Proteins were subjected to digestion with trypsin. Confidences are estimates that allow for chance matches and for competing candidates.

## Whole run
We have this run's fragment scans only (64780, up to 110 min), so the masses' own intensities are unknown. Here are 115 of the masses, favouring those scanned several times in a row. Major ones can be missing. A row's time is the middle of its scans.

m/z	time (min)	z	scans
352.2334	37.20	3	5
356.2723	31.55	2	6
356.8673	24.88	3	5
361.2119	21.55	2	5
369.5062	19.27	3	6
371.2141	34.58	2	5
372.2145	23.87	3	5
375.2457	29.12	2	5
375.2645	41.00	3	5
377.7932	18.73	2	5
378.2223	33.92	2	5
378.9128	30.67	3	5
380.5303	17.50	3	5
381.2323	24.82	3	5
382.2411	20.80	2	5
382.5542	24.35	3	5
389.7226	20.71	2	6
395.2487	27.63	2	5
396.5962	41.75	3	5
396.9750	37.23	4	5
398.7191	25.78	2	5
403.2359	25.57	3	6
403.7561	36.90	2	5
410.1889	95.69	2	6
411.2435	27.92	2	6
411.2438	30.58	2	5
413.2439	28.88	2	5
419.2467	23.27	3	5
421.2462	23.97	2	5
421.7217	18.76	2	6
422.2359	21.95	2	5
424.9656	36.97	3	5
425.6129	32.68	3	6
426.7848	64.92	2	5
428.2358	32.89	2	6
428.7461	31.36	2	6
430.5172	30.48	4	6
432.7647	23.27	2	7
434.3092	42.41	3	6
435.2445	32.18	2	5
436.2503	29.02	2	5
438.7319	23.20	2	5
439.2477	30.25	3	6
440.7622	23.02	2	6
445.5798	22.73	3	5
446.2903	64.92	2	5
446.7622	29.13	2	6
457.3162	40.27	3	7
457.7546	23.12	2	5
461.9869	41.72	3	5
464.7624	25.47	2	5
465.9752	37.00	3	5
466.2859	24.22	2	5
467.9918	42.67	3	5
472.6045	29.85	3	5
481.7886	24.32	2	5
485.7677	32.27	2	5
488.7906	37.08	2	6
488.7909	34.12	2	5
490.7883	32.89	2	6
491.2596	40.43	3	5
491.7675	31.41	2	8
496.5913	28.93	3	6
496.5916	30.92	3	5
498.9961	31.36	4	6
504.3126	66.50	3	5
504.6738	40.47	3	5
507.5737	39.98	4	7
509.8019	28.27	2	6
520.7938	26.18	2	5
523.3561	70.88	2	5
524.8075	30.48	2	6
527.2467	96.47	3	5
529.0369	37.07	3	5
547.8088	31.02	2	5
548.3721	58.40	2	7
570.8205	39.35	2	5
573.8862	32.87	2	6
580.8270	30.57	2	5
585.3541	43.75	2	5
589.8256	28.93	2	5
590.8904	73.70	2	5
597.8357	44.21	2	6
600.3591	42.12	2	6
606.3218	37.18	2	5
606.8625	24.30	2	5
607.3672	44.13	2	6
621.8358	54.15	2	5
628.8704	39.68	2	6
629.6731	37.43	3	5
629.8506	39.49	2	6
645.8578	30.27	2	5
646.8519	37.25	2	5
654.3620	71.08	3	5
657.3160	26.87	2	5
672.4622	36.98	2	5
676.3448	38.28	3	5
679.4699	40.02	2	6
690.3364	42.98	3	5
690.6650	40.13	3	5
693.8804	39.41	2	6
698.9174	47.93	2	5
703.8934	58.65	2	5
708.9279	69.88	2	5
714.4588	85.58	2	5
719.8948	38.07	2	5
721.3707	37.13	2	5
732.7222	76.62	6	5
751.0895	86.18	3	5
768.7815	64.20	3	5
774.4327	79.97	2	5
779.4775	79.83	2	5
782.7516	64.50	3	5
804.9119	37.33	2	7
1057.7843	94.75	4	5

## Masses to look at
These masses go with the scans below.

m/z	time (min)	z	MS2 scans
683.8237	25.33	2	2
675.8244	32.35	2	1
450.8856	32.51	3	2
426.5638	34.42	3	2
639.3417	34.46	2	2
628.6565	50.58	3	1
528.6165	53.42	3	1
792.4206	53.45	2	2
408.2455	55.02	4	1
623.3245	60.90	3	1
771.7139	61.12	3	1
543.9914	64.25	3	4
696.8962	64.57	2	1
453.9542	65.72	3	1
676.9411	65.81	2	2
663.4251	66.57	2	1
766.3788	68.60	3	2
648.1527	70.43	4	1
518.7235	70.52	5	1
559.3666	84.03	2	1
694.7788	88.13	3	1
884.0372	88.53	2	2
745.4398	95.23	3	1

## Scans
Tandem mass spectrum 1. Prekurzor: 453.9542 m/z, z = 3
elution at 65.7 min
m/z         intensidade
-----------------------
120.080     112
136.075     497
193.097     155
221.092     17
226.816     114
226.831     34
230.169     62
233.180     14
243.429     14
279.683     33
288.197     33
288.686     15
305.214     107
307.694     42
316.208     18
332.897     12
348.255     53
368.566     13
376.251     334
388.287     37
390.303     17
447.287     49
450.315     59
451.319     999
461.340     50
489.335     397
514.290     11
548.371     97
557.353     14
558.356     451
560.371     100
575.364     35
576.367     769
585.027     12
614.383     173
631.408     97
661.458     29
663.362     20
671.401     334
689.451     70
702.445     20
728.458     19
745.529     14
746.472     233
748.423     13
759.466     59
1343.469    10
Rank 1: (+304.21)-ALSLGYK(+304.21), probability 0.99
Fragment annotation:
| m/z | ion |
|---|---|
| 136.075 | immonium Y |
| 193.097 | int(GY-CO) |
| 221.092 | int(GY) |
| 305.214 | cleaved tag |
| 307.694 | y2^2 |
| 348.255 | a1 |
| 376.251 | b1 |
| 451.319 | y1 |
| 461.340 | a2 |
| 489.335 | b2 |
| 548.371 | a3 |
| 558.356 | b3-H2O |
| 576.367 | b3 |
| 614.383 | y2 |
| 661.458 | a4 |
| 671.401 | y3 |
| 689.451 | b4 |
| 728.458 | b5-H2O |
| 746.472 | b5 |

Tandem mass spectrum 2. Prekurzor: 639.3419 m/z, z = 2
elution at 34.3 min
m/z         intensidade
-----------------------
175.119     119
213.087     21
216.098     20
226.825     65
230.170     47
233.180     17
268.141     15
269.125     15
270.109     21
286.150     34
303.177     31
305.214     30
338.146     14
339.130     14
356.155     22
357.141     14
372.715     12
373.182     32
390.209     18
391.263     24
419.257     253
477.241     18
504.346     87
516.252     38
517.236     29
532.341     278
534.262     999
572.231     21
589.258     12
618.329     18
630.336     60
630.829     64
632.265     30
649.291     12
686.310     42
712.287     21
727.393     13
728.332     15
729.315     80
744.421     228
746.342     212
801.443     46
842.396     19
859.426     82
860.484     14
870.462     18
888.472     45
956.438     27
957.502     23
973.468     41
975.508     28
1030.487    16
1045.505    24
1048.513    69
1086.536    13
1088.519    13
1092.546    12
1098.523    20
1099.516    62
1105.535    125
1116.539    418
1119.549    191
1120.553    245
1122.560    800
Rank 1: (+304.21)-NLPDGSSQR, probability 0.99
Fragment annotation:
| m/z | ion |
|---|---|
| 175.119 | y1 |
| 213.087 | int(PD) |
| 216.098 | int(SQ) |
| 270.109 | int(PDG) |
| 286.150 | y2-NH3 |
| 303.177 | y2 |
| 305.214 | cleaved tag |
| 357.141 | int(PDGS) |
| 373.182 | y3-NH3 |
| 390.209 | y3 |
| 391.263 | a1 |
| 419.257 | b1 |
| 477.241 | y4 |
| 504.346 | a2 |
| 516.252 | y5-H2O |
| 517.236 | y5-NH3 |
| 532.341 | b2 |
| 534.262 | y5 |
| 572.231 | int(PDGSSQ) |
| 630.336 | precursor-H2O^2 |
| 630.829 | precursor-NH3^2 |
| 632.265 | y6-NH3 |
| 649.291 | y6 |
| 727.393 | b4-NH3 |
| 728.332 | y7-H2O |
| 729.315 | y7-NH3 |
| 744.421 | b4 |
| 746.342 | y7 |
| 801.443 | b5 |
| 842.396 | y8-NH3 |
| 859.426 | y8 |
| 860.484 | a6 |
| 870.462 | b6-H2O |
| 888.472 | b6 |
| 957.502 | b7-H2O |
| 975.508 | b7 |
| 1086.536 | b8-NH3 |

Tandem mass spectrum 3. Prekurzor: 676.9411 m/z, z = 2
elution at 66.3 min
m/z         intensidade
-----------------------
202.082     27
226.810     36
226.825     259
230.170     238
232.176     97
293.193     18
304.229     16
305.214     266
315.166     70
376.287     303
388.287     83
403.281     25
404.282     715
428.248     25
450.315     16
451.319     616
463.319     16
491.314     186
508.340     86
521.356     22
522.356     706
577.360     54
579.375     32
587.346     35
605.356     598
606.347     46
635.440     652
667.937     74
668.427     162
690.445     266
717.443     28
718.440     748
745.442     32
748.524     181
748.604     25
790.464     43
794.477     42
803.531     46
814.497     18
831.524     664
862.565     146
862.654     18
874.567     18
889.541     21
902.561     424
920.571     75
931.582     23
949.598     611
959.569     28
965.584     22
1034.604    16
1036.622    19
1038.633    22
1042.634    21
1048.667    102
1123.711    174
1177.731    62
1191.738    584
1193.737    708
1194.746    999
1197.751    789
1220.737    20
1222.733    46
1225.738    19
Rank 1: (+304.21)-VSNILAK(+304.21), probability 0.99
Fragment annotation:
| m/z | ion |
|---|---|
| 202.082 | int(SN) |
| 305.214 | cleaved tag |
| 315.166 | int(SNI) |
| 376.287 | a1 |
| 404.282 | b1 |
| 428.248 | int(SNIL) |
| 451.319 | y1 |
| 463.319 | a2 |
| 491.314 | b2 |
| 522.356 | y2 |
| 577.360 | a3 |
| 587.346 | b3-H2O |
| 605.356 | b3 |
| 635.440 | y3 |
| 667.937 | precursor-H2O^2 |
| 668.427 | precursor-NH3^2 |
| 690.445 | a4 |
| 718.440 | b4 |
| 748.524 | y4 |
| 803.531 | a5 |
| 814.497 | b5-NH3 |
| 831.524 | b5 |
| 862.565 | y5 |
| 874.567 | a6 |
| 902.561 | b6 |
| 931.582 | y6-H2O |
| 949.598 | y6 |

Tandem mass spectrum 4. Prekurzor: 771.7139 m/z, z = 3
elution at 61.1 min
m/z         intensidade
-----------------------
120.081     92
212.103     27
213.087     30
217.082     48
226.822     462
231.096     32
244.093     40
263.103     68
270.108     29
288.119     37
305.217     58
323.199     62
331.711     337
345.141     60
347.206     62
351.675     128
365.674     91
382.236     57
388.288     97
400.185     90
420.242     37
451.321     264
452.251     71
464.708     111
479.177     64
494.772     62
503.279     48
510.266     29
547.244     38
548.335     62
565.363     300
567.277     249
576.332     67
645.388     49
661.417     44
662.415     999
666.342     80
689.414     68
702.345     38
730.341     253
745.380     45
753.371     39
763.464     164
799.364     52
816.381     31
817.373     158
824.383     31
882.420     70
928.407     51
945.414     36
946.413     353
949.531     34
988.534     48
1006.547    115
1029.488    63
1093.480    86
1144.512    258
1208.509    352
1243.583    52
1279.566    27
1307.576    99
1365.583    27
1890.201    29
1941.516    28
Rank 1: (+304.21)-M(+15.99)DYSEFDVGGETPNK(+304.21), probability 0.99
Fragment annotation:
| m/z | ion |
|---|---|
| 120.081 | immonium F |
| 212.103 | int(PN) |
| 213.087 | int(ET-H2O) |
| 217.082 | int(SE) |
| 231.096 | int(ET) |
| 244.093 | int(GGE) |
| 263.103 | int(FD) |
| 270.108 | int(GET-H2O) |
| 288.119 | int(GET) |
| 305.217 | cleaved tag |
| 323.199 | y3-NH3^2 |
| 331.711 | y3^2 |
| 345.141 | int(GGET) |
| 382.236 | y4^2 |
| 451.321 | y1 |
| 452.251 | b1 |
| 479.177 | int(SEFD) |
| 494.772 | y7-H2O^2 |
| 503.279 | b2-CH4SO |
| 548.335 | y2-NH3 |
| 565.363 | y2 |
| 567.277 | b2 |
| 645.388 | y3-NH3 |
| 662.415 | y3 |
| 666.342 | b3-CH4SO |
| 702.345 | a3 |
| 730.341 | b3 |
| 753.371 | b4-CH4SO |
| 763.464 | y4 |
| 799.364 | b4-H2O |
| 817.373 | b4 |
| 882.420 | b5-CH4SO |
| 928.407 | b5-H2O |
| 946.413 | b5 |
| 949.531 | y6 |
| 988.534 | y7-H2O |
| 1006.547 | y7 |
| 1029.488 | b6-CH4SO |
| 1093.480 | b6 |
| 1144.512 | b7-CH4SO |
| 1208.509 | b7 |
| 1243.583 | b8-CH4SO |
| 1307.576 | b8 |

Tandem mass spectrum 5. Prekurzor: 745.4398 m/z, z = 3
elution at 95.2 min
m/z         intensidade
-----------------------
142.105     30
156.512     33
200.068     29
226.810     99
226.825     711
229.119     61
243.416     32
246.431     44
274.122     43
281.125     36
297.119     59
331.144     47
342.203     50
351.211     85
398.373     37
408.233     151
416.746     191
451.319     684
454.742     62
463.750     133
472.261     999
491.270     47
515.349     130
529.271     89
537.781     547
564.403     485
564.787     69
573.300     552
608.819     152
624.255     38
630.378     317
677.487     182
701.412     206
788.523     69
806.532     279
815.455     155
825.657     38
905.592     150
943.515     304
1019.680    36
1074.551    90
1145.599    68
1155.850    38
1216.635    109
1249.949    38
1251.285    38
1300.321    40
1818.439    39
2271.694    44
Rank 1: (+304.21)-PLDANQMAALVELLK(+304.21), probability 0.99
Fragment annotation:
| m/z | ion |
|---|---|
| 229.119 | int(LD) |
| 274.122 | int(MAA) |
| 331.144 | int(QMA) |
| 342.203 | int(LVE) |
| 451.319 | y1 |
| 515.349 | b2 |
| 564.403 | y2 |
| 630.378 | b3 |
| 677.487 | y3 |
| 701.412 | b4 |
| 788.523 | y4-H2O |
| 806.532 | y4 |
| 815.455 | b5 |
| 905.592 | y5 |
| 943.515 | b6 |
| 1074.551 | b7 |
| 1145.599 | b8 |
| 1216.635 | b9 |

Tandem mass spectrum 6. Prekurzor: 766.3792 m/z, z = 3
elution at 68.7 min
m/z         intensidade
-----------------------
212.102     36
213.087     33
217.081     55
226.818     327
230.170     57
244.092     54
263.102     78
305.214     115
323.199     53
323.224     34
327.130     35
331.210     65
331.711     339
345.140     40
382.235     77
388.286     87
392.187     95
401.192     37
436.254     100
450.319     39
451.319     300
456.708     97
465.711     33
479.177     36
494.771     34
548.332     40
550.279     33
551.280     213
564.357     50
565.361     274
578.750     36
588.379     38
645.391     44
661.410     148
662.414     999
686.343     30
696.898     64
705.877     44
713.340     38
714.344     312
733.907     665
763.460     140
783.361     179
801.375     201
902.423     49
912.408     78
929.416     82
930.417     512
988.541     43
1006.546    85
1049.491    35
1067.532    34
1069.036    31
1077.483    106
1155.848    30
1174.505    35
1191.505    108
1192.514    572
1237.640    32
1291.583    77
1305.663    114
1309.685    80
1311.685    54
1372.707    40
Against scan 4, this peptide measures about 16.00 Da lighter. Recurring here: that scan's y1, y2, y3, y3^2, y4, y4^2 and y7. Shifted by that mass: that scan's b1 to 436.254, b2 to 551.280, b3 to 714.344, b4 to 801.375, b5 to 930.417.
Rank 1: (+304.21)-MDYSEFDVGGETPNK(+304.21), probability 0.99
Fragment annotation:
| m/z | ion |
|---|---|
| 212.102 | int(PN) |
| 217.081 | int(SE) |
| 244.092 | int(GGE) |
| 263.102 | int(FD) |
| 305.214 | cleaved tag |
| 323.199 | y3-NH3^2 |
| 331.711 | y3^2 |
| 345.140 | int(GGET) |
| 382.235 | y4^2 |
| 436.254 | b1 |
| 451.319 | y1 |
| 479.177 | int(SEFD) |
| 494.771 | y7-H2O^2 |
| 548.332 | y2-NH3 |
| 551.280 | b2 |
| 565.361 | y2 |
| 645.391 | y3-NH3 |
| 662.414 | y3 |
| 686.343 | a3 |
| 714.344 | b3 |
| 763.460 | y4 |
| 783.361 | b4-H2O |
| 801.375 | b4 |
| 902.423 | a5 |
| 912.408 | b5-H2O |
| 930.417 | b5 |
| 988.541 | y7-H2O |
| 1006.546 | y7 |
| 1049.491 | a6 |
| 1077.483 | b6 |
| 1174.505 | b7-H2O |
| 1192.514 | b7 |
| 1291.583 | b8 |

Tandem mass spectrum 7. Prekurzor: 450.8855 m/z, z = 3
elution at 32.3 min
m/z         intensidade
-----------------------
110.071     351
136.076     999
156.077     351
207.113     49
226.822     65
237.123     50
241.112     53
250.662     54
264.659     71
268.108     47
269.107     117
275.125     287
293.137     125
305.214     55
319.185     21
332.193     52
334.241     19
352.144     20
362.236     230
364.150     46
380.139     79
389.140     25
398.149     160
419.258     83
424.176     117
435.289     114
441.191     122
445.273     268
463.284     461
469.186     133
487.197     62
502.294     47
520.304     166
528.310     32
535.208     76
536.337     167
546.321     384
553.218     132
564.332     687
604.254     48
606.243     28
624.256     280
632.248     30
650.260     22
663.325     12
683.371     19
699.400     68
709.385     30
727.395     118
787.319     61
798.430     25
Rank 1: (+304.21)-GTTYAEMHH, probability 0.99
Fragment annotation:
| m/z | ion |
|---|---|
| 110.071 | immonium H |
| 136.076 | immonium Y |
| 156.077 | y1 |
| 241.112 | int(MH-CO) |
| 268.108 | y4-H2O^2 |
| 269.107 | int(MH) |
| 275.125 | y2-H2O |
| 293.137 | y2 |
| 305.214 | cleaved tag |
| 334.241 | a1 |
| 362.236 | b1 |
| 364.150 | int(YAE) |
| 380.139 | int(EMH-H2O) |
| 398.149 | int(EMH) |
| 424.176 | y3 |
| 435.289 | a2 |
| 445.273 | b2-H2O |
| 463.284 | b2 |
| 469.186 | int(AEMH) |
| 535.208 | y4-H2O |
| 536.337 | a3 |
| 546.321 | b3-H2O |
| 553.218 | y4 |
| 564.332 | b3 |
| 606.243 | y5-H2O |
| 624.256 | y5 |
| 699.400 | a4 |
| 709.385 | b4-H2O |
| 727.395 | b4 |
| 787.319 | y6 |
| 798.430 | b5 |

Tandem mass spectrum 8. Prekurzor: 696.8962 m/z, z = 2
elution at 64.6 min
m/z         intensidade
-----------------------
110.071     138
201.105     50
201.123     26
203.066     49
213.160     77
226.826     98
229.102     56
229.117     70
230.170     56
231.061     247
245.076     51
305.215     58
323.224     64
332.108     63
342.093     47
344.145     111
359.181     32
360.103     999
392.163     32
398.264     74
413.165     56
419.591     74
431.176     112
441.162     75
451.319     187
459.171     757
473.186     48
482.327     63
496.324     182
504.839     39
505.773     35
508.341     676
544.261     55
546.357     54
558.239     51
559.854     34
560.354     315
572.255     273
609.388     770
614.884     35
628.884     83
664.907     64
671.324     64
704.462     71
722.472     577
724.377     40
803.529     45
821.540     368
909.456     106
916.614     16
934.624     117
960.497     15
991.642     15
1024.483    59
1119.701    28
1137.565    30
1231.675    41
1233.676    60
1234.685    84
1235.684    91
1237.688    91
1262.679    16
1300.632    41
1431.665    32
Rank 1: DDEVIVLTGK(+304.21), probability 0.99
Fragment annotation:
| m/z | ion |
|---|---|
| 201.123 | int(EV-CO) |
| 203.066 | a2 |
| 213.160 | int(VI) |
| 229.117 | int(EV) |
| 231.061 | b2 |
| 245.076 | int(DE) |
| 305.215 | cleaved tag |
| 332.108 | a3 |
| 342.093 | b3-H2O |
| 344.145 | int(DEV) |
| 360.103 | b3 |
| 431.176 | a4 |
| 441.162 | b4-H2O |
| 451.319 | y1 |
| 459.171 | b4 |
| 508.341 | y2 |
| 544.261 | a5 |
| 572.255 | b5 |
| 609.388 | y3 |
| 671.324 | b6 |
| 704.462 | y4-H2O |
| 722.472 | y4 |
| 803.529 | y5-H2O |
| 821.540 | y5 |
| 916.614 | y6-H2O |
| 934.624 | y6 |

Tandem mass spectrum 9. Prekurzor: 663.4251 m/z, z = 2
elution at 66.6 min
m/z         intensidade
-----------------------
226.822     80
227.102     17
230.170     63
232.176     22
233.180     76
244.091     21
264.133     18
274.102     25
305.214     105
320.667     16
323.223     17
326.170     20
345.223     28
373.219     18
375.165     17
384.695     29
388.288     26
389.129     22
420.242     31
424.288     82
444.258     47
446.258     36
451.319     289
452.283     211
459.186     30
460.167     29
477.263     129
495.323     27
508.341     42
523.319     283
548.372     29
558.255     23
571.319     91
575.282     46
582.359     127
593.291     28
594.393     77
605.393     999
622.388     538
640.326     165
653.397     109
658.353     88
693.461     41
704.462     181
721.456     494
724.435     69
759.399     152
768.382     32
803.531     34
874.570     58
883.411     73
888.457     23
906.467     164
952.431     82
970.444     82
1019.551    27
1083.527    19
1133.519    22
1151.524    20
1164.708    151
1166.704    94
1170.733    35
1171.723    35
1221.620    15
Rank 1: (+304.21)-FAVVPGK(+304.21), probability 0.99
Fragment annotation:
| m/z | ion |
|---|---|
| 305.214 | cleaved tag |
| 424.288 | a1 |
| 451.319 | y1 |
| 452.283 | b1 |
| 495.323 | a2 |
| 508.341 | y2 |
| 523.319 | b2 |
| 594.393 | a3 |
| 605.393 | y3 |
| 622.388 | b3 |
| 693.461 | a4 |
| 704.462 | y4 |
| 721.456 | b4 |
| 803.531 | y5 |
| 874.570 | y6 |

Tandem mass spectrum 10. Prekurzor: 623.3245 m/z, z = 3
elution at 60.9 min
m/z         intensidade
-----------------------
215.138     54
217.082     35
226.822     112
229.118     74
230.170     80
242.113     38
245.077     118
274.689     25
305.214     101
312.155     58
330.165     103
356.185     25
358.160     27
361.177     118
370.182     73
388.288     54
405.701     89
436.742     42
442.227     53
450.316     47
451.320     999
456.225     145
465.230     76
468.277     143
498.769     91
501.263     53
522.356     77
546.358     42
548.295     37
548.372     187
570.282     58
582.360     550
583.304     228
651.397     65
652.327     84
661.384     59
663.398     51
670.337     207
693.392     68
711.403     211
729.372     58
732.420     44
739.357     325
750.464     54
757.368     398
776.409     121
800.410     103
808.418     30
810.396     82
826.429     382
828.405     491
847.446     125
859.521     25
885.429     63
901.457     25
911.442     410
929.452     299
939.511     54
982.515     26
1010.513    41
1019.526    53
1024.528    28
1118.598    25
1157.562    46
Rank 1: (+304.21)-YDSSATLDEMK(+304.21), probability 0.99
Fragment annotation:
| m/z | ion |
|---|---|
| 215.138 | int(TL) |
| 217.082 | int(DE-CO) |
| 229.118 | int(LD) |
| 245.077 | int(DE) |
| 305.214 | cleaved tag |
| 312.155 | int(TLD-H2O) |
| 330.165 | int(TLD) |
| 358.160 | int(LDE) |
| 451.320 | y1 |
| 468.277 | b1 |
| 582.360 | y2 |
| 583.304 | b2 |
| 652.327 | b3-H2O |
| 670.337 | b3 |
| 693.392 | y3-H2O |
| 711.403 | y3 |
| 729.372 | a4 |
| 739.357 | b4-H2O |
| 757.368 | b4 |
| 800.410 | a5 |
| 808.418 | y4-H2O |
| 810.396 | b5-H2O |
| 826.429 | y4 |
| 828.405 | b5 |
| 901.457 | a6 |
| 911.442 | b6-H2O |
| 929.452 | b6 |
| 939.511 | y5 |
| 1024.528 | b7-H2O |
| 1157.562 | b8 |
Likely also present: (+304.21)-EGGIDAYPVDPK(+304.21) [z=3] - b3 548.295, y2 548.372, b4 661.384, y3 663.398, b5 776.409, b6 847.446, y5 859.521, b7 1010.513

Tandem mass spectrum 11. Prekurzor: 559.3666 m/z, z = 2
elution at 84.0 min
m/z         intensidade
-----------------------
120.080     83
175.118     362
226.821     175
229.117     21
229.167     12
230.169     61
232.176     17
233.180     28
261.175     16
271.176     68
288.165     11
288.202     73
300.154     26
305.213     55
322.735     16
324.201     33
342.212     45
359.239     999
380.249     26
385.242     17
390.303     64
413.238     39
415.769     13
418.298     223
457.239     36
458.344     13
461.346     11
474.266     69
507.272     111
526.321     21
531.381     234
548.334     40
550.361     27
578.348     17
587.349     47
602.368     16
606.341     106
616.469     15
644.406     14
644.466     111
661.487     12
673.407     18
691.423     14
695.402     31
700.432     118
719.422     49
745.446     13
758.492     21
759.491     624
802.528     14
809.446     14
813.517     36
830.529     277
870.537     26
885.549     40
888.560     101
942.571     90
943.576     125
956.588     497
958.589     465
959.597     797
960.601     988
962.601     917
Rank 1: (+304.21)-LLLDALR, probability 0.99
Fragment annotation:
| m/z | ion |
|---|---|
| 175.118 | y1 |
| 271.176 | y2-NH3 |
| 288.202 | y2 |
| 300.154 | int(LDA) |
| 305.213 | cleaved tag |
| 342.212 | y3-NH3 |
| 359.239 | y3 |
| 390.303 | a1 |
| 413.238 | int(LLDA) |
| 418.298 | b1 |
| 457.239 | y4-NH3 |
| 474.266 | y4 |
| 531.381 | b2 |
| 550.361 | precursor-H2O^2 |
| 587.349 | y5 |
| 616.469 | a3 |
| 644.466 | b3 |
| 700.432 | y6 |
| 759.491 | b4 |
| 802.528 | a5 |
| 830.529 | b5 |

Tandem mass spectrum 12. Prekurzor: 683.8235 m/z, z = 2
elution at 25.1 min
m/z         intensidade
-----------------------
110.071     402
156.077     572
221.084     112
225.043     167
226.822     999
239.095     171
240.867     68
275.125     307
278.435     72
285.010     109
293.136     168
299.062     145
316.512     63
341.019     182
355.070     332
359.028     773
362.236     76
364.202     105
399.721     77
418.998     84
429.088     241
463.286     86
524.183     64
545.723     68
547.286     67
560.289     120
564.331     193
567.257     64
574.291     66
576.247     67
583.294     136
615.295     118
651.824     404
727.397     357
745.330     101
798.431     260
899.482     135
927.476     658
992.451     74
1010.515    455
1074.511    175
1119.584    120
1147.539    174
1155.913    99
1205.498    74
Against scan 7, this peptide measures about 16.00 Da heavier. Recurring here: scan 7's b1, b2, b3, b4, b5, y1 and y2.
Rank 1: (+304.21)-GTTYAEM(+15.99)HH, probability 0.99
Fragment annotation:
| m/z | ion |
|---|---|
| 110.071 | immonium H |
| 156.077 | y1 |
| 275.125 | y2-H2O |
| 293.136 | y2 |
| 362.236 | b1 |
| 463.286 | b2 |
| 564.331 | b3 |
| 651.824 | precursor-CH4SO^2 |
| 727.397 | b4 |
| 798.431 | b5 |
| 899.482 | a6 |
| 927.476 | b6 |
| 1010.515 | b7-CH4SO |
| 1074.511 | b7 |

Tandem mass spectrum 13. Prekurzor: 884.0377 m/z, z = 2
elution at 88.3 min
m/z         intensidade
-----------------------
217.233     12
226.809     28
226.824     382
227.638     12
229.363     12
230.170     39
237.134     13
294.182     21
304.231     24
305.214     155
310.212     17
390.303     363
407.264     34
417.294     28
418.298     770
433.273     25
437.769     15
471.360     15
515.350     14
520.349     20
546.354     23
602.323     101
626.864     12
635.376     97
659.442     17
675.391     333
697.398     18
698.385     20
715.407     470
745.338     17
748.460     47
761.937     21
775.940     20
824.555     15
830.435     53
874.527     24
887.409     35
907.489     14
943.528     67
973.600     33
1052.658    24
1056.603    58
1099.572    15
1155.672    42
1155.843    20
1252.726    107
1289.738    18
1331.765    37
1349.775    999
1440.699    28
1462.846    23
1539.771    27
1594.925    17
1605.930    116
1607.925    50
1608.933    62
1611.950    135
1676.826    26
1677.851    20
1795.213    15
Rank 1: (+304.21)-IPPVLIDLPSVSGR, probability 0.99
Fragment annotation:
| m/z | ion |
|---|---|
| 294.182 | int(PPV) |
| 305.214 | cleaved tag |
| 310.212 | int(PVL) |
| 390.303 | a1 |
| 407.264 | int(PPVL) |
| 418.298 | b1 |
| 515.350 | b2 |
| 520.349 | int(PPVLI) |
| 602.323 | y6 |
| 626.864 | y12^2 |
| 635.376 | int(PPVLID) |
| 675.391 | y13^2 |
| 697.398 | y7-H2O |
| 698.385 | y7-NH3 |
| 715.407 | y7 |
| 824.555 | b5 |
| 830.435 | y8 |
| 1052.658 | b7 |
| 1056.603 | y10 |
| 1155.672 | y11 |
| 1252.726 | y12 |
| 1331.765 | y13-H2O |
| 1349.775 | y13 |

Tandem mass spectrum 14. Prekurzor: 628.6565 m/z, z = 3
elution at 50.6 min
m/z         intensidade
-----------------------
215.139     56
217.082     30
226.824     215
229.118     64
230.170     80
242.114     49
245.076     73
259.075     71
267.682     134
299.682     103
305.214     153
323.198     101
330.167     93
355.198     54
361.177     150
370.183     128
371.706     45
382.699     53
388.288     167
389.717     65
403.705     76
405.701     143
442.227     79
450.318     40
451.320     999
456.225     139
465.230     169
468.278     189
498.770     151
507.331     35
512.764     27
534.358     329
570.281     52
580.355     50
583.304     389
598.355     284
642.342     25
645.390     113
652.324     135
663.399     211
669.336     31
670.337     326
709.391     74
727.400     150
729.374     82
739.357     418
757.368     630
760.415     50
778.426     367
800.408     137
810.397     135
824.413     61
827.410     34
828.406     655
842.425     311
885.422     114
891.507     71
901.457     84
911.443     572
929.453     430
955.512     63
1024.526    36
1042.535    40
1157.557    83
Relative to scan 10, the neutral mass is about 16.00 Da heavier. Recurring here: scan 10's b1, b2, b3, b4, b5, b6, b8 and y1. Moved by the same mass: scan 10's y2 to 598.355, y3 to 727.400, y4 to 842.425, y5 to 955.512.
Rank 1: (+304.21)-YDSSATLDEM(+15.99)K(+304.21), probability 0.99
Fragment annotation:
| m/z | ion |
|---|---|
| 215.139 | int(TL) |
| 217.082 | int(DE-CO) |
| 229.118 | int(LD) |
| 245.076 | int(DE) |
| 267.682 | y2-CH4SO^2 |
| 299.682 | y2^2 |
| 305.214 | cleaved tag |
| 330.167 | int(TLD) |
| 355.198 | y3-H2O^2 |
| 451.320 | y1 |
| 468.278 | b1 |
| 534.358 | y2-CH4SO |
| 583.304 | b2 |
| 598.355 | y2 |
| 642.342 | a3 |
| 652.324 | b3-H2O |
| 663.399 | y3-CH4SO |
| 670.337 | b3 |
| 709.391 | y3-H2O |
| 727.400 | y3 |
| 729.374 | a4 |
| 739.357 | b4-H2O |
| 757.368 | b4 |
| 778.426 | y4-CH4SO |
| 800.408 | a5 |
| 810.397 | b5-H2O |
| 824.413 | y4-H2O |
| 828.406 | b5 |
| 842.425 | y4 |
| 891.507 | y5-CH4SO |
| 901.457 | a6 |
| 911.443 | b6-H2O |
| 929.453 | b6 |
| 955.512 | y5 |
| 1024.526 | b7-H2O |
| 1042.535 | b7 |
| 1157.557 | b8 |

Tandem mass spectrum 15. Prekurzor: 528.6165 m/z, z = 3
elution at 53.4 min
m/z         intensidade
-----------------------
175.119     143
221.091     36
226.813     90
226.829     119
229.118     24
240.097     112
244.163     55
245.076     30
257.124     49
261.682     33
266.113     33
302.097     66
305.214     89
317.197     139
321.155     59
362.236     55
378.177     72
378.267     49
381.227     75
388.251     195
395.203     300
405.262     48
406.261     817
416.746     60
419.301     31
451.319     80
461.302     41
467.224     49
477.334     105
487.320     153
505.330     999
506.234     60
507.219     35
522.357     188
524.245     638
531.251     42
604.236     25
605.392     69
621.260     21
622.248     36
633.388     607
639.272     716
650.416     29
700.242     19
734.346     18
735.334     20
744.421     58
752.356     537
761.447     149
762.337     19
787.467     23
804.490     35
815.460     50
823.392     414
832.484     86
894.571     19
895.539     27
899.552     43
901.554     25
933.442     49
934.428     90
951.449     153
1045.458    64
Rank 1: (+304.21)-TVQQAIDEGYR, probability 0.99
Fragment annotation:
| m/z | ion |
|---|---|
| 175.119 | y1 |
| 221.091 | int(GY) |
| 229.118 | int(ID) |
| 245.076 | int(DE) |
| 257.124 | int(QQ) |
| 302.097 | int(DEG) |
| 305.214 | cleaved tag |
| 321.155 | y2-NH3 |
| 378.177 | y3-NH3 |
| 378.267 | a1 |
| 395.203 | y3 |
| 406.261 | b1 |
| 467.224 | y8-H2O^2 |
| 477.334 | a2 |
| 487.320 | b2-H2O |
| 505.330 | b2 |
| 506.234 | y4-H2O |
| 507.219 | y4-NH3 |
| 524.245 | y4 |
| 531.251 | y9-H2O^2 |
| 605.392 | a3 |
| 621.260 | y5-H2O |
| 622.248 | y5-NH3 |
| 633.388 | b3 |
| 639.272 | y5 |
| 734.346 | y6-H2O |
| 735.334 | y6-NH3 |
| 744.421 | b4-NH3 |
| 752.356 | y6 |
| 761.447 | b4 |
| 804.490 | a5 |
| 815.460 | b5-NH3 |
| 823.392 | y7 |
| 832.484 | b5 |
| 933.442 | y8-H2O |
| 934.428 | y8-NH3 |
| 951.449 | y8 |

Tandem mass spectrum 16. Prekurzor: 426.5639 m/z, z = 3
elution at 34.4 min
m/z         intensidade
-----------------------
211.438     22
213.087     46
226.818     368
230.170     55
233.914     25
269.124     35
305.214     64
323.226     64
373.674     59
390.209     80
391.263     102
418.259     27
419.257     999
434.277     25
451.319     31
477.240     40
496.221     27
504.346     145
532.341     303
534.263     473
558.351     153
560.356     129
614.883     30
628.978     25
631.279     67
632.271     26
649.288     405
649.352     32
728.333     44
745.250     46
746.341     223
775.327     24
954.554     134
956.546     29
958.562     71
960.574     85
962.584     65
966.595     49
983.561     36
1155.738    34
The same neutral mass as scan 2, at another charge and at about the same time. The peaks in common include that scan's b1, b2, y3, y4, y5, y6 and y7.
Rank 1: (+304.21)-NLPDGSSQR, probability 0.99
Fragment annotation:
| m/z | ion |
|---|---|
| 213.087 | int(PD) |
| 305.214 | cleaved tag |
| 373.674 | y7^2 |
| 390.209 | y3 |
| 391.263 | a1 |
| 419.257 | b1 |
| 477.240 | y4 |
| 504.346 | a2 |
| 532.341 | b2 |
| 534.263 | y5 |
| 631.279 | y6-H2O |
| 649.288 | y6 |
| 728.333 | y7-H2O |
| 746.341 | y7 |

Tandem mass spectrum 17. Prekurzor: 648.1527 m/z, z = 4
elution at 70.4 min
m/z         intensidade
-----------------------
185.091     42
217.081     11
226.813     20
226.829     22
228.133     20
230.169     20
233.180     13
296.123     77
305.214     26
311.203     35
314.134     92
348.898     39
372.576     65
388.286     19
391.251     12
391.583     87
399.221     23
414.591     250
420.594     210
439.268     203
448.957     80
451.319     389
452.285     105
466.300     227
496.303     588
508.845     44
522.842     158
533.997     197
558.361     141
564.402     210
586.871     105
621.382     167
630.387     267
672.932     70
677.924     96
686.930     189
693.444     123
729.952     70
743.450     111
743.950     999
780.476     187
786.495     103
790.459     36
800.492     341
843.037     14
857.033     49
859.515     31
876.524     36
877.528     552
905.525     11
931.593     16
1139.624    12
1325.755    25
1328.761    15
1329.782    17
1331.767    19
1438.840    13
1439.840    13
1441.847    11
Rank 1: (+304.21)-K(+304.21)GHIAGSINLLPSEIK(+304.21), probability 0.99
Fragment annotation:
| m/z | ion |
|---|---|
| 185.091 | int(PS) |
| 217.081 | int(SE) |
| 228.133 | int(IN) |
| 296.123 | int(PSE-H2O) |
| 305.214 | cleaved tag |
| 311.203 | b3^3 |
| 314.134 | int(PSE) |
| 348.898 | b4^3 |
| 372.576 | b5^3 |
| 391.583 | b6^3 |
| 420.594 | b7^3 |
| 439.268 | y5^2 |
| 451.319 | y1 |
| 466.300 | b3^2 |
| 496.303 | b9^3 |
| 522.842 | b4^2 |
| 533.997 | b10^3 |
| 558.361 | b5^2 |
| 564.402 | y2 |
| 586.871 | b6^2 |
| 621.382 | b7-H2O^2 |
| 630.387 | b7^2 |
| 677.924 | b8-H2O^2 |
| 686.930 | b8^2 |
| 693.444 | y3 |
| 743.950 | b9^2 |
| 780.476 | y4 |
| 800.492 | b10^2 |
| 857.033 | b11^2 |
| 859.515 | y5-H2O |
| 877.528 | y5 |
| 931.593 | b3 |

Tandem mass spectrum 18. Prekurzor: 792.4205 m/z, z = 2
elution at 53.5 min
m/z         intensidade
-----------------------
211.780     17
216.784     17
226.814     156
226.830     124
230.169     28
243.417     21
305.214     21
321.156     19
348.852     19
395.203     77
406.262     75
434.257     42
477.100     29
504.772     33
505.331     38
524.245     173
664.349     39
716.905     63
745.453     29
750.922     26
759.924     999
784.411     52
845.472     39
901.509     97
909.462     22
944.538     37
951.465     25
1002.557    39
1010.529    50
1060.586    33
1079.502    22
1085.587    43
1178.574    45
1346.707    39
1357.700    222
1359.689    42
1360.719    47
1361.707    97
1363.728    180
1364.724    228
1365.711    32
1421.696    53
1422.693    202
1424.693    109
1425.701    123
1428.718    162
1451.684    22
The same neutral mass as scan 15, in a different charge state and at about the same time. Recurring here: that scan's b1, b2, y3, y4 and y8.
Rank 1: (+304.21)-TVQQAIDEGYR, probability 0.90
Fragment annotation:
| m/z | ion |
|---|---|
| 305.214 | cleaved tag |
| 321.156 | y2-NH3 |
| 395.203 | y3 |
| 406.262 | b1 |
| 505.331 | b2 |
| 524.245 | y4 |
| 951.465 | y8 |
| 1060.586 | b7 |
| 1079.502 | y9 |
| 1178.574 | y10 |

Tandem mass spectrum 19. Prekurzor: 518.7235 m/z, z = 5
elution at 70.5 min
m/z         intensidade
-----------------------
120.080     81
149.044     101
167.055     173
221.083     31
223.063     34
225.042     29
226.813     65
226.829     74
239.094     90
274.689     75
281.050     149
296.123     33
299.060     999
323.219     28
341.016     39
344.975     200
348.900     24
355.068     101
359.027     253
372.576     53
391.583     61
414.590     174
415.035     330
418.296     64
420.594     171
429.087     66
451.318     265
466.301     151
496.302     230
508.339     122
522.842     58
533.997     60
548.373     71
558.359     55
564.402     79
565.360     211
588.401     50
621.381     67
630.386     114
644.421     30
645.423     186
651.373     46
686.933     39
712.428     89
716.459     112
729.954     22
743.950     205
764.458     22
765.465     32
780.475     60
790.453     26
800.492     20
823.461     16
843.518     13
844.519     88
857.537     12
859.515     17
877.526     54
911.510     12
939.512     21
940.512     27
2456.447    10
The same neutral mass as scan 17, in a different charge state and at about the same time. The peaks in common include scan 17's b9^2, b9^3, b10^2, b10^3, y1, y2, y4 and y5.
Rank 1: (+304.21)-K(+304.21)GHIAGSINLLPSEIK(+304.21), probability 0.99
Fragment annotation:
| m/z | ion |
|---|---|
| 348.900 | b4^3 |
| 372.576 | b5^3 |
| 391.583 | b6^3 |
| 420.594 | b7^3 |
| 451.318 | y1 |
| 466.301 | b3^2 |
| 496.302 | b9^3 |
| 522.842 | b4^2 |
| 533.997 | b10^3 |
| 558.359 | b5^2 |
| 564.402 | y2 |
| 621.381 | b7-H2O^2 |
| 630.386 | b7^2 |
| 686.933 | b8^2 |
| 743.950 | b9^2 |
| 764.458 | y12-H2O^2 |
| 780.475 | y4 |
| 800.492 | b10^2 |
| 859.515 | y5-H2O |
| 877.526 | y5 |
Likely also present: (+304.21)-LGLGAQFGGK(+304.21) [z=3] - y2 508.339, y3 565.360, b3 588.401, b4 645.423, y4 712.428, b5 716.459, b6 844.519

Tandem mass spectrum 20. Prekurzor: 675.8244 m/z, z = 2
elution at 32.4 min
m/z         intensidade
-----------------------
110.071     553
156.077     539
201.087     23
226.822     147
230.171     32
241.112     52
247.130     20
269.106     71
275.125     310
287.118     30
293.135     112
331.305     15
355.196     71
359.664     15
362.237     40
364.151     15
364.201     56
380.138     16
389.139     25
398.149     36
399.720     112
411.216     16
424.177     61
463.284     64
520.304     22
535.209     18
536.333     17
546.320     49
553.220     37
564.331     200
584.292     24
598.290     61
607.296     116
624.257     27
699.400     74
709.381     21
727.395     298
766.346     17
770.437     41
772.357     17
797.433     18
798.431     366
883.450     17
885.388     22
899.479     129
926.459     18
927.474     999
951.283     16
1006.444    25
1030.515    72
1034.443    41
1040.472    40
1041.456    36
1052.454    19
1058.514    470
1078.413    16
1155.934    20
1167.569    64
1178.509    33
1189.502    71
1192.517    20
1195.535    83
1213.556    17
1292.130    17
The same neutral mass as scan 7, in a different charge state and at about the same time. Shared peaks include that scan's b3, b4, b5, y1, y2, y3, y4 and y5.
Rank 1: (+304.21)-GTTYAEMHH, probability 0.99
Fragment annotation:
| m/z | ion |
|---|---|
| 110.071 | immonium H |
| 156.077 | y1 |
| 201.087 | int(AE) |
| 241.112 | int(MH-CO) |
| 269.106 | int(MH) |
| 275.125 | y2-H2O |
| 293.135 | y2 |
| 362.237 | b1 |
| 364.151 | int(YAE) |
| 380.138 | int(EMH-H2O) |
| 398.149 | int(EMH) |
| 424.177 | y3 |
| 463.284 | b2 |
| 535.209 | y4-H2O |
| 536.333 | a3 |
| 546.320 | b3-H2O |
| 553.220 | y4 |
| 564.331 | b3 |
| 598.290 | b8^2 |
| 624.257 | y5 |
| 699.400 | a4 |
| 709.381 | b4-H2O |
| 727.395 | b4 |
| 770.437 | a5 |
| 798.431 | b5 |
| 899.479 | a6 |
| 927.474 | b6 |
| 1030.515 | a7 |
| 1058.514 | b7 |

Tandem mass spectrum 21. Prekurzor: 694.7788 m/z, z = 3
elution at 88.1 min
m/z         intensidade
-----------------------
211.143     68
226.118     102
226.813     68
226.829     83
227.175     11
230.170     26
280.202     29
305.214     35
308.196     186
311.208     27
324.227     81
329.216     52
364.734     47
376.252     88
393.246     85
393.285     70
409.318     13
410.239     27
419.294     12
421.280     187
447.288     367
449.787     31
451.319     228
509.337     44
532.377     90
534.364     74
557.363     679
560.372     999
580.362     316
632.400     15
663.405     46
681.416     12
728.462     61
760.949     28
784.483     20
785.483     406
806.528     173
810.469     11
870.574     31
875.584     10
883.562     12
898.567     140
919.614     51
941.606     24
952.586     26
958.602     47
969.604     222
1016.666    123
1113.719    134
Rank 1: (+304.21)-AAIPAGLAPPLLIEK(+304.21), probability 0.99
Fragment annotation:
| m/z | ion |
|---|---|
| 211.143 | int(IP) |
| 226.118 | int(PAG) |
| 227.175 | int(LL) |
| 305.214 | cleaved tag |
| 308.196 | int(PPL) |
| 324.227 | int(PLL) |
| 376.252 | b1 |
| 410.239 | int(PAGLA) |
| 419.294 | a2 |
| 421.280 | int(PPLL) |
| 447.288 | b2 |
| 451.319 | y1 |
| 532.377 | a3 |
| 534.364 | int(PPLLI) |
| 557.363 | y7^2 |
| 560.372 | b3 |
| 580.362 | y2 |
| 663.405 | int(PPLLIE) |
| 728.462 | b5 |
| 785.483 | b6 |
| 806.528 | y4 |
| 870.574 | a7 |
| 898.567 | b7 |
| 919.614 | y5 |
| 941.606 | a8 |
| 969.604 | b8 |
| 1016.666 | y6 |
| 1113.719 | y7 |

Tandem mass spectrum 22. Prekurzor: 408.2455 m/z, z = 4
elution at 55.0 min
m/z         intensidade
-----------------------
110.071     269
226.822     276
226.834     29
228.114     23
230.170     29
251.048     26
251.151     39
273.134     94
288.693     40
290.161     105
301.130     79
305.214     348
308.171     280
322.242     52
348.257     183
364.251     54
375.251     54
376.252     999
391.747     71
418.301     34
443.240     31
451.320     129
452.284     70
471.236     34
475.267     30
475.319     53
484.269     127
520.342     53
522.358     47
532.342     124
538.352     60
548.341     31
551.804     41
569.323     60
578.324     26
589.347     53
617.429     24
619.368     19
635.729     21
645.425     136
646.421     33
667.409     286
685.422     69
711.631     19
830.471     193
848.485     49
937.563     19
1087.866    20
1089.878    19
Rank 1: (+304.21)-AVGLHYFSK(+304.21), probability 0.99
Fragment annotation:
| m/z | ion |
|---|---|
| 110.071 | immonium H |
| 251.151 | int(LH) |
| 273.134 | int(HY-CO) |
| 301.130 | int(HY) |
| 305.214 | cleaved tag |
| 308.171 | int(GLH) |
| 348.257 | a1 |
| 376.252 | b1 |
| 391.747 | b5^2 |
| 451.320 | y1 |
| 471.236 | int(GLHY) |
| 475.319 | b2 |
| 484.269 | y5-H2O^2 |
| 520.342 | y2-H2O |
| 532.342 | b3 |
| 538.352 | y2 |
| 569.323 | y7-H2O^2 |
| 578.324 | y7^2 |
| 617.429 | a4 |
| 645.425 | b4 |
| 667.409 | y3-H2O |
| 685.422 | y3 |
| 830.471 | y4-H2O |
| 848.485 | y4 |

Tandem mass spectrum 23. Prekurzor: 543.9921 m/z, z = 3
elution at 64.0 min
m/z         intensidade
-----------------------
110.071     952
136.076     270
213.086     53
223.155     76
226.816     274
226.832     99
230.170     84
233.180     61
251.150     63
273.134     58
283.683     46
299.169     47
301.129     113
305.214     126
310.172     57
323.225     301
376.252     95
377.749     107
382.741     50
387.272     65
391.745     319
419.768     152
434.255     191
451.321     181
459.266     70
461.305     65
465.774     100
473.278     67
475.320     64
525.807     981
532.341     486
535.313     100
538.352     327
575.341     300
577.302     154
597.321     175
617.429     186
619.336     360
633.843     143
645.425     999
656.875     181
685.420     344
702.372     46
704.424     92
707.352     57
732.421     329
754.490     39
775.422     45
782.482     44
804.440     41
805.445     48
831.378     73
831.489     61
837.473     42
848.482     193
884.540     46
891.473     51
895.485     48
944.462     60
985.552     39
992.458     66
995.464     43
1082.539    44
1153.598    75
The same neutral mass as scan 22, in a different charge state, but 9 min later. The peaks in common include that scan's b2, b3, b4, b5^2, y1, y2, y3 and y4.
Rank 1: (+304.21)-AVGLHYFSK(+304.21), probability 0.99
Fragment annotation:
| m/z | ion |
|---|---|
| 110.071 | immonium H |
| 136.076 | immonium Y |
| 223.155 | int(LH-CO) |
| 251.150 | int(LH) |
| 273.134 | int(HY-CO) |
| 301.129 | int(HY) |
| 305.214 | cleaved tag |
| 376.252 | b1 |
| 382.741 | b5-H2O^2 |
| 391.745 | b5^2 |
| 451.321 | y1 |
| 473.278 | b6^2 |
| 475.320 | b2 |
| 532.341 | b3 |
| 538.352 | y2 |
| 617.429 | a4 |
| 645.425 | b4 |
| 685.420 | y3 |
| 754.490 | a5 |
| 782.482 | b5 |
| 848.482 | y4 |
| 985.552 | y5 |

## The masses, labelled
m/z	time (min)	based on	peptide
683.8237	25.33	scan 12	(+304.21)-GTTYAEM(+15.99)HH
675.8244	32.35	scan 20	(+304.21)-GTTYAEMHH
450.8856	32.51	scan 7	(+304.21)-GTTYAEMHH
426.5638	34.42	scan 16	(+304.21)-NLPDGSSQR
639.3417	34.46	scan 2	(+304.21)-NLPDGSSQR
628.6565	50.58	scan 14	(+304.21)-YDSSATLDEM(+15.99)K(+304.21)
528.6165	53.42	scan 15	(+304.21)-TVQQAIDEGYR
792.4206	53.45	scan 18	(+304.21)-TVQQAIDEGYR
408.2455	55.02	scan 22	(+304.21)-AVGLHYFSK(+304.21)
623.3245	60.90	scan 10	(+304.21)-YDSSATLDEMK(+304.21)
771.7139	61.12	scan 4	(+304.21)-M(+15.99)DYSEFDVGGETPNK(+304.21)
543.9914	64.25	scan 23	(+304.21)-AVGLHYFSK(+304.21)
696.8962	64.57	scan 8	DDEVIVLTGK(+304.21)
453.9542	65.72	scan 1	(+304.21)-ALSLGYK(+304.21)
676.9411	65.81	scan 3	(+304.21)-VSNILAK(+304.21)
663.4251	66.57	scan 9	(+304.21)-FAVVPGK(+304.21)
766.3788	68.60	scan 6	(+304.21)-MDYSEFDVGGETPNK(+304.21)
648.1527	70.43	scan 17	(+304.21)-K(+304.21)GHIAGSINLLPSEIK(+304.21)
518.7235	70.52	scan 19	(+304.21)-K(+304.21)GHIAGSINLLPSEIK(+304.21)
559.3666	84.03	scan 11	(+304.21)-LLLDALR
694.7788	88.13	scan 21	(+304.21)-AAIPAGLAPPLLIEK(+304.21)
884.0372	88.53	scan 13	(+304.21)-IPPVLIDLPSVSGR
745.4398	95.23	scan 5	(+304.21)-PLDANQMAALVELLK(+304.21)